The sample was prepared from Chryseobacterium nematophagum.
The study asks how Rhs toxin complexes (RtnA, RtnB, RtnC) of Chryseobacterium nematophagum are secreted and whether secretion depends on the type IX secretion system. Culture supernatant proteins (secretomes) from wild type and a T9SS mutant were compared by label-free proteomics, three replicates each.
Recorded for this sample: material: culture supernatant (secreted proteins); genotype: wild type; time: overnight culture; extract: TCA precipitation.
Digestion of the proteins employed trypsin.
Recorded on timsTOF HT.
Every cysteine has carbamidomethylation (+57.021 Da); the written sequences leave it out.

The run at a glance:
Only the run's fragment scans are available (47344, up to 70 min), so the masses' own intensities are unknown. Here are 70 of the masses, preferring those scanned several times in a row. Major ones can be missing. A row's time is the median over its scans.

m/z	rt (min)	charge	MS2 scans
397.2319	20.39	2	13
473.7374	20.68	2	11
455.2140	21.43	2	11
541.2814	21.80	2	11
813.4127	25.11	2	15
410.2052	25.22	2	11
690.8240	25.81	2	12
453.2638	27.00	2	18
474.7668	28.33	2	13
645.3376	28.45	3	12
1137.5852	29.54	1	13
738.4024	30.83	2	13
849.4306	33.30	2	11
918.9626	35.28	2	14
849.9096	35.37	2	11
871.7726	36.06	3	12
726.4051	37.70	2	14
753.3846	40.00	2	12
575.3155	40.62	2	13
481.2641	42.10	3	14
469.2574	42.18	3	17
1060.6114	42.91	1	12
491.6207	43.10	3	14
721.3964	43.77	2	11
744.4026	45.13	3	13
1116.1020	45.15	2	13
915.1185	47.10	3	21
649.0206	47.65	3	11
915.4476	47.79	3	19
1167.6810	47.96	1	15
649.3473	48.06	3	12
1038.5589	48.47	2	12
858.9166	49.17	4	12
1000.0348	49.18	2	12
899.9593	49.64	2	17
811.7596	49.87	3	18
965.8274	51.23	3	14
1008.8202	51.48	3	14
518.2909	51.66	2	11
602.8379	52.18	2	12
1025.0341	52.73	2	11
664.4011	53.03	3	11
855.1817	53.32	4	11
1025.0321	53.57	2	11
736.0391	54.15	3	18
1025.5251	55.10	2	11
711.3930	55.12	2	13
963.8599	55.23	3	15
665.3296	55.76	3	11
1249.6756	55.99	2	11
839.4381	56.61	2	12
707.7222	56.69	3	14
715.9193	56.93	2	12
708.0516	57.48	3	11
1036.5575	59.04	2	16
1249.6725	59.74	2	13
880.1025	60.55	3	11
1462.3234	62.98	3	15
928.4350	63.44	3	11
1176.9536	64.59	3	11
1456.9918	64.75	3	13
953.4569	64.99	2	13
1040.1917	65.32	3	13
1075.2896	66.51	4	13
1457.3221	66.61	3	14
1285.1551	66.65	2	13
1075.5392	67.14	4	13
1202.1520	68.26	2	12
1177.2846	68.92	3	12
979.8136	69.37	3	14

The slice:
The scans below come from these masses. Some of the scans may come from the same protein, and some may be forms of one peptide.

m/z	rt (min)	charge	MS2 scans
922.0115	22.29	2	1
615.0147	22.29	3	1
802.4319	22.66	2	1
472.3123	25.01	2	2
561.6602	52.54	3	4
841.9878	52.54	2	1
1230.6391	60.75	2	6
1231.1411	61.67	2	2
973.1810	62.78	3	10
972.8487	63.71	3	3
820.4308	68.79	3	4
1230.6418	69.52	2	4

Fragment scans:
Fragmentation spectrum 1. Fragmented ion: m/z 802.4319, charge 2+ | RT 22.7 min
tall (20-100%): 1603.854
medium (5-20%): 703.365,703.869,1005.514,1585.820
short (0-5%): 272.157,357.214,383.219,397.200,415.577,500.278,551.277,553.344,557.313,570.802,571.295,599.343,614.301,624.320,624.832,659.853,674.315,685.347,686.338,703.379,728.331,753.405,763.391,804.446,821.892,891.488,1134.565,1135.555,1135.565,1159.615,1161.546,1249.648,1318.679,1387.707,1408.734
Matches:
  VVSALQ(+0.98)NKSETVEAK: 0.99
Protein: Large ribosomal subunit protein uL10 (rplJ, A0A3M7TMI0)
Annotated peaks: b4 (357.214); b11-H2O++ (570.802); b11-NH3++ (571.295); b6 (599.343); y11++ (624.320); y12++ (659.853); b13-NH3++ (685.347); y13++ (703.365); y13++ iso1 (703.869); y7 (763.391); y8 (891.488); y9 (1005.514); y10 (1134.565); y10 iso1 (1135.565); y12 (1318.679); y13-H2O (1387.707); prec (1603.854)

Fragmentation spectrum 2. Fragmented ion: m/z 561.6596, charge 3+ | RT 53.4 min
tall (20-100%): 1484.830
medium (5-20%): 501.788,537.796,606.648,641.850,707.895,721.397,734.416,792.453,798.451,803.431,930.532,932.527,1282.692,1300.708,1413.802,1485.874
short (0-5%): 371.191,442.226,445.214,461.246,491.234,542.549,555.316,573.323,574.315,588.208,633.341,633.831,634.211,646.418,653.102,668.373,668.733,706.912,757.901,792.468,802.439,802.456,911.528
Matches:
  VVAIQEIKDLLQDAK: 0.99
Protein: Large ribosomal subunit protein uL10 (rplJ, A0A3M7TMI0)
Annotated peaks: int IQE (371.191); int AIQE (442.226); y5 (574.315); y11-H2O++ (641.850); y13-NH3++ (734.416); y14++ (792.453); y7 (802.439); y8 (930.532); y11-H2O (1282.692); y11 (1300.708); y12 (1413.802); y13 (1484.830)

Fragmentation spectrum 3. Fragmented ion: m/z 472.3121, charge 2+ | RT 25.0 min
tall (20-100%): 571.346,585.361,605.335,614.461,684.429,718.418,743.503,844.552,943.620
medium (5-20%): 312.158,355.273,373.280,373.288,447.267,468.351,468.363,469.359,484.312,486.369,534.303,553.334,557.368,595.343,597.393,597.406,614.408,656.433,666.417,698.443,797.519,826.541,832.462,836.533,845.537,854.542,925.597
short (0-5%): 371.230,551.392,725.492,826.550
Matches:
  VTEKLIIK: 0.99
Protein: T9SS C-terminal target domain-containing protein (D1632_16740, A0A3M7L8S5)
Annotated peaks: b3-H2O (312.158); y3-H2O (355.273); int EKL (371.230); y3 (373.280); int EKLI (484.312); y4 (486.369); b5-H2O (553.334); b5 (571.346); y5 (614.461); a6 (656.433); b6-H2O (666.417); b6 (684.429); y6-H2O (725.492); y6 (743.503); b7 (797.519); y7-H2O (826.541); y7 (844.552); prec (943.620)

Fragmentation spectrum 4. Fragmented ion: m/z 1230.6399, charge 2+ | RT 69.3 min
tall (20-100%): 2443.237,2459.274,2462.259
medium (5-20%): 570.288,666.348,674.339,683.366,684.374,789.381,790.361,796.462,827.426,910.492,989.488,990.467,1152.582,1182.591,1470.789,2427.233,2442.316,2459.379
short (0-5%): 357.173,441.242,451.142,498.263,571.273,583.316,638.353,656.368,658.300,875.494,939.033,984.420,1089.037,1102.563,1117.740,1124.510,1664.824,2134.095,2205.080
Matches:
  LNVNELINGN(+0.98)YLISLDLDNGQK: 0.35
  LNVNELINGNYLISLDLDNGQK with an M+1 precursor: 0.25
  LNVNELIN(+0.98)GNYLISLDLDNGQK: 0.15
  LNVNELINGNYLISLDLDN(+0.98)GQK: 0.10
Protein: T9SS C-terminal target domain-containing protein (D1632_16740, A0A3M7L8S5)
Annotated peaks, taking the likeliest candidate: b4 (441.242); b5 (570.288); b6-NH3 (666.348); y6 (674.339); b6 (683.366); y7 (789.381); b7 (796.462); b8 (910.492); y9 (989.488); y10 (1102.563); y15 (1664.824); y19 (2134.095)

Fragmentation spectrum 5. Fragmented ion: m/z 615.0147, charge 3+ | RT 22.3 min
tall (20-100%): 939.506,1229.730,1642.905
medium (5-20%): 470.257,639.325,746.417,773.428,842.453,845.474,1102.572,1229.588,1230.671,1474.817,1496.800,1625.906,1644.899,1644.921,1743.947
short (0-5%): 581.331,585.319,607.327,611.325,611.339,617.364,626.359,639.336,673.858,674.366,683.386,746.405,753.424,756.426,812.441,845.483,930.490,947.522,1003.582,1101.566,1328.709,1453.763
Matches:
  VTPAKTEVTAVEKENVK: 0.50
  VTPAKTEVATVEKENVK: 0.40
Annotated peaks, taking the likeliest candidate: b6-NH3 (581.331); y5 (617.364); y12++ (673.858); y6 (746.405); y14++ (773.428); y7 (845.474); y12-H2O (1328.709); y13 (1474.817); y15 (1642.905); y16 (1743.947)
Probably co-isolated: KYPSAVFHPGK (2+, m/z 615.84): y5 (585.319); y8 (842.453); b8 (930.490); y9 (939.506); y10 (1102.572)

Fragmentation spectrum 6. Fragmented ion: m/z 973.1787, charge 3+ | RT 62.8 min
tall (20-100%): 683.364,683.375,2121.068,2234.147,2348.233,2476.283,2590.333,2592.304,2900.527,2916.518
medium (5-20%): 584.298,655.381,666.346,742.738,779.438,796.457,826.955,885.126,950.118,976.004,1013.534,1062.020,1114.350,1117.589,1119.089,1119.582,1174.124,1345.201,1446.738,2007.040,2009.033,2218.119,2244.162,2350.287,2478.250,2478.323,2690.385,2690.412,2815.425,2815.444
Matches:
  LNVNELINGNYLISLDLDNGQKVTEK with an M+1 precursor: 0.90
Protein: T9SS C-terminal target domain-containing protein (D1632_16740, A0A3M7L8S5)
Annotated peaks: b6-NH3 (666.346); b6 (683.375); b7-NH3 (779.438); b7 (796.457); y20++ (1117.589); y21++ (1174.124); y24++ (1345.201); y13 (1446.738); y18 (2007.040); y19 (2121.068); y20 (2234.147); y22 (2476.283); y23 (2590.333); prec (2916.518)

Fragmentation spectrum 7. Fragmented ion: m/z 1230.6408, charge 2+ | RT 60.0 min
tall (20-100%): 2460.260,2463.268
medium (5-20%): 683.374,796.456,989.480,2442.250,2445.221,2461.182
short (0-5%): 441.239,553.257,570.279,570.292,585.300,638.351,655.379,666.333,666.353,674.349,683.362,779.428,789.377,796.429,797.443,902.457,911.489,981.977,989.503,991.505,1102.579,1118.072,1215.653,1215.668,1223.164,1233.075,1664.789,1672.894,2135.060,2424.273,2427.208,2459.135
Matches:
  LNVNELIN(+0.98)GNYLISLDLDNGQK: 0.95
Protein: T9SS C-terminal target domain-containing protein (D1632_16740, A0A3M7L8S5)
Annotated peaks: b4 (441.239); b5-NH3 (553.257); b5 (570.292); a6 (655.379); b6-NH3 (666.353); y6 (674.349); b6 (683.374); b7-NH3 (779.428); y7 (789.377); b7 (796.456); y8 (902.457); b8 (911.489); y9 (989.480); y10 (1102.579); y11 (1215.653); y15 (1664.789); prec (2460.260)

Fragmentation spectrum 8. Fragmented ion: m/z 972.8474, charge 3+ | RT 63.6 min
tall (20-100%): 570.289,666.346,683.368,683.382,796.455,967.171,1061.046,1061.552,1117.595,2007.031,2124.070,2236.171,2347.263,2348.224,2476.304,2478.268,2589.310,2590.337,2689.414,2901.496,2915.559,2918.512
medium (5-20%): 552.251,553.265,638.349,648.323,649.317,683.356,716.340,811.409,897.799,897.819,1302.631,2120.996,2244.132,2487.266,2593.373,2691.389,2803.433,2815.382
Compared with scan 7, this peptide measures about 456.25 Da heavier. Shared peaks include scan 7's b5, b6 and b7.
Matches:
  LNVNELINGNYLISLDLDNGQKVTEK: 0.90
Protein: T9SS C-terminal target domain-containing protein (D1632_16740, A0A3M7L8S5)
Annotated peaks: b5-NH3 (553.265); b5 (570.289); b6-NH3 (666.346); b6 (683.368); b7 (796.455); prec-NH3+++ (967.171); y19++ (1061.046); y19++ iso1 (1061.552); y20++ (1117.595); y18 (2007.031); y21 (2347.263); y22 (2476.304); y23 (2590.337); y24 (2689.414); y25 (2803.433)

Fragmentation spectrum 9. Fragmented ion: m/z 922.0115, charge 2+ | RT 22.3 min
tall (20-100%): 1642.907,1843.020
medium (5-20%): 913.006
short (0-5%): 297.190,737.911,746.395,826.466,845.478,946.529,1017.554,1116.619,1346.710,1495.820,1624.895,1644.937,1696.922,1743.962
Matches:
  VTPAKTEVATVEKENVK: 0.90
  VTPAKTEVTAVEKENVK: 0.05
Protein: Protein-disulfide reductase (D1632_17675, A0A3M7L9I6)
Annotated peaks, taking the likeliest candidate: y13++ (737.911); y6 (746.395); b8 (826.466); y7 (845.478); prec-H2O++ (913.006); y8 (946.529); y9 (1017.554); y10 (1116.619); y12 (1346.710); y15-H2O (1624.895); y15 (1642.907); b16 (1696.922); y16 (1743.962); prec (1843.020)

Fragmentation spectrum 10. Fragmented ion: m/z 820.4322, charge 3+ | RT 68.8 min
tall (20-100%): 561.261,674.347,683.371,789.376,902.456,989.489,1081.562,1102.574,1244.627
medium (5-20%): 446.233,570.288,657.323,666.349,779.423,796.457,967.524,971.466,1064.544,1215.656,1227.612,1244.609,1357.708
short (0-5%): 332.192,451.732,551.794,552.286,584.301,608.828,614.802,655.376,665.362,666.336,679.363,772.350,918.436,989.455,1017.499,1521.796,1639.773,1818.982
Compared with scan 7, this peptide measures about 0.99 Da lighter. Shared peaks include that scan's b6, b7, y6, y7, y8, y9, y10 and y11.
Matches:
  LNVNELINGNYLISLDLDNGQK: 0.99
Protein: T9SS C-terminal target domain-containing protein (D1632_16740, A0A3M7L8S5)
Annotated peaks: y3 (332.192); y4 (446.233); y8++ (451.732); y10++ (551.794); y5 (561.261); b5 (570.288); a6 (655.376); y6-NH3 (657.323); b6-H2O (665.362); b6-NH3 (666.349); y6 (674.347); b6 (683.371); y7-NH3 (772.350); b7-NH3 (779.423); y7 (789.376); b7 (796.457); y8 (902.456); b9 (967.524); y9 (989.489); b10-NH3 (1064.544); b10 (1081.562); y10 (1102.574); y11 (1215.656); b11 (1244.627); b12 (1357.708)

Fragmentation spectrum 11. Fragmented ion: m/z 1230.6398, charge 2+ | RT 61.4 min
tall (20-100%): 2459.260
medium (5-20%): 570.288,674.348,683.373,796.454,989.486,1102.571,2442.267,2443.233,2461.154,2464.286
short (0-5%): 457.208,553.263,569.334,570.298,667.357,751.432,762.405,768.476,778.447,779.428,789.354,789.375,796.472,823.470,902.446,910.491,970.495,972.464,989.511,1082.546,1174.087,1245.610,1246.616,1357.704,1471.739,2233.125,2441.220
Same precursor as scan 7. A modification may sit on another residue here, which would move the fragments between the two sites. Recurring here: that scan's b5, b6, b7, y6, y7, y8, y9 and y10.
Matches:
  LNVNELINGN(+0.98)YLISLDLDNGQK: 0.70
  LNVNELIN(+0.98)GNYLISLDLDNGQK: 0.25
Protein: T9SS C-terminal target domain-containing protein (D1632_16740, A0A3M7L8S5)
Annotated peaks, taking the likeliest candidate: b5-NH3 (553.263); b5 (570.288); y6 (674.348); b6 (683.373); b7-H2O (778.447); b7-NH3 (779.428); y7 (789.375); b7 (796.454); y8 (902.446); b8 (910.491); y9-NH3 (972.464); y9 (989.486); b10 (1082.546); y10 (1102.571); y21++ (1174.087); b11 (1245.610); b11 iso1 (1246.616); y20 (2233.125)

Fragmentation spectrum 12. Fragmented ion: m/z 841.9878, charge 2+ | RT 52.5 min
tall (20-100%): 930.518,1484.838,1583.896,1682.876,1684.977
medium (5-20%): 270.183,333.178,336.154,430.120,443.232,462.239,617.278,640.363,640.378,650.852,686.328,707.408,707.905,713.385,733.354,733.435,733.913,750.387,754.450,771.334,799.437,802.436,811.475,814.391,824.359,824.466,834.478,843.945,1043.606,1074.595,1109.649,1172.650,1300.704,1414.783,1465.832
Same neutral mass as scan 2, in a different charge state. The peaks in common include scan 2's y7, y8, y11 and y13.
Matches:
  VVAIQEIKDLLQDAK: 0.99
Protein: Large ribosomal subunit protein uL10 (rplJ, A0A3M7TMI0)
Annotated peaks: b3 (270.183); y3 (333.178); y4-H2O (443.232); b6 (640.363); y11++ (650.852); y12++ (707.408); y13-H2O++ (733.913); y7 (802.436); y8 (930.518); y9 (1043.606); b10 (1109.649); y10 (1172.650); y11 (1300.704); b13 (1465.832); y13 (1484.838); y14 (1583.896)

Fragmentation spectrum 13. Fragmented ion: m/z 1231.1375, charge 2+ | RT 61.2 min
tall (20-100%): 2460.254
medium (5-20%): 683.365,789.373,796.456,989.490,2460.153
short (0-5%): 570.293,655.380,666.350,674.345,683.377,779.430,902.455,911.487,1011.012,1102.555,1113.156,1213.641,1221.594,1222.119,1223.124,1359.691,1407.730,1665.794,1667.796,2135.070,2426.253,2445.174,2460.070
Against scan 7, the neutral mass is about 0.99 Da heavier. Shared peaks include scan 7's b6, b7, b8, y6, y7, y8, y9 and y10. Moved by the same mass: that scan's y15 to 1665.794.
Matches:
  LNVNELIN(+0.98)GN(+0.98)YLISLDLDNGQK: 0.98
Protein: T9SS C-terminal target domain-containing protein (D1632_16740, A0A3M7L8S5)
Annotated peaks: b5 (570.293); a6 (655.380); b6-NH3 (666.350); y6 (674.345); b6 (683.377); b7-NH3 (779.430); y7 (789.373); b7 (796.456); y8 (902.455); b8 (911.487); y9 (989.490); y18++ (1011.012); y10 (1102.555); prec-H2O++ (1222.119); b12 (1359.691); y15 (1665.794); y19 (2135.070)

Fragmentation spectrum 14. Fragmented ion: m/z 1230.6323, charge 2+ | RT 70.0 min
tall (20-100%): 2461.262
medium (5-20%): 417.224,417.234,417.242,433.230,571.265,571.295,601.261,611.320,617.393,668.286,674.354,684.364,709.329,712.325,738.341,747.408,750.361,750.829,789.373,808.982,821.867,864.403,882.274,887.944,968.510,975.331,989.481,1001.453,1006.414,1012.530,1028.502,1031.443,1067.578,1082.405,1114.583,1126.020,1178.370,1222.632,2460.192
Matches:
  LN(+0.98)VNELINGNYLISLDLDNGQK: 0.45
  LNVN(+0.98)ELINGNYLISLDLDNGQK: 0.40
Protein: T9SS C-terminal target domain-containing protein (D1632_16740, A0A3M7L8S5)
Annotated peaks, taking the likeliest candidate: b5 (571.265); y6 (674.354); b6 (684.364); y7 (789.373); b9 (968.510); y9 (989.481)

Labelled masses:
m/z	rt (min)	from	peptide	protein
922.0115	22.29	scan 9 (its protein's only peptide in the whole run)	VTPAKTEVATVEKENVK	Protein-disulfide reductase (A0A3M7L9I6) (rests on one peptide)
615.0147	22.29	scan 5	VTPAKTEVTAVEKENVK (uncertain)	-
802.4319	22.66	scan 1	VVSALQ(+0.98)NKSETVEAK	rplJ
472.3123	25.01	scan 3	VTEKLIIK	T9SS C-terminal target domain-containing protein (A0A3M7L8S5)
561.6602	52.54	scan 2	VVAIQEIKDLLQDAK	rplJ
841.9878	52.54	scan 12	VVAIQEIKDLLQDAK	rplJ
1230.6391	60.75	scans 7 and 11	LNVNELIN(+0.98)GNYLISLDLDNGQK	T9SS C-terminal target domain-containing protein (A0A3M7L8S5)
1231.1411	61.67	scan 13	LNVNELIN(+0.98)GN(+0.98)YLISLDLDNGQK	T9SS C-terminal target domain-containing protein (A0A3M7L8S5)
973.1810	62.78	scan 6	LNVNELINGNYLISLDLDNGQKVTEK with an M+1 precursor	T9SS C-terminal target domain-containing protein (A0A3M7L8S5)
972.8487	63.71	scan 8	LNVNELINGNYLISLDLDNGQKVTEK	T9SS C-terminal target domain-containing protein (A0A3M7L8S5)
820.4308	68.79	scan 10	LNVNELINGNYLISLDLDNGQK	T9SS C-terminal target domain-containing protein (A0A3M7L8S5)
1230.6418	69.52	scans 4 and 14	LN(+0.98)VNELINGNYLISLDLDNGQK (site uncertain)	T9SS C-terminal target domain-containing protein (A0A3M7L8S5)

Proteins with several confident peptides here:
- Scans 1, 2 and 12: 2 peptides of Large ribosomal subunit protein uL10 (rplJ, A0A3M7TMI0). These scans cover residues 7-21 and 151-165 of its 193 residues.
- Scans 3, 4, 6, 7, 8, 10, 11, 13 and 14: 3 peptides of T9SS C-terminal target domain-containing protein (D1632_16740, A0A3M7L8S5). These scans cover residues 702-731 of its 732 residues.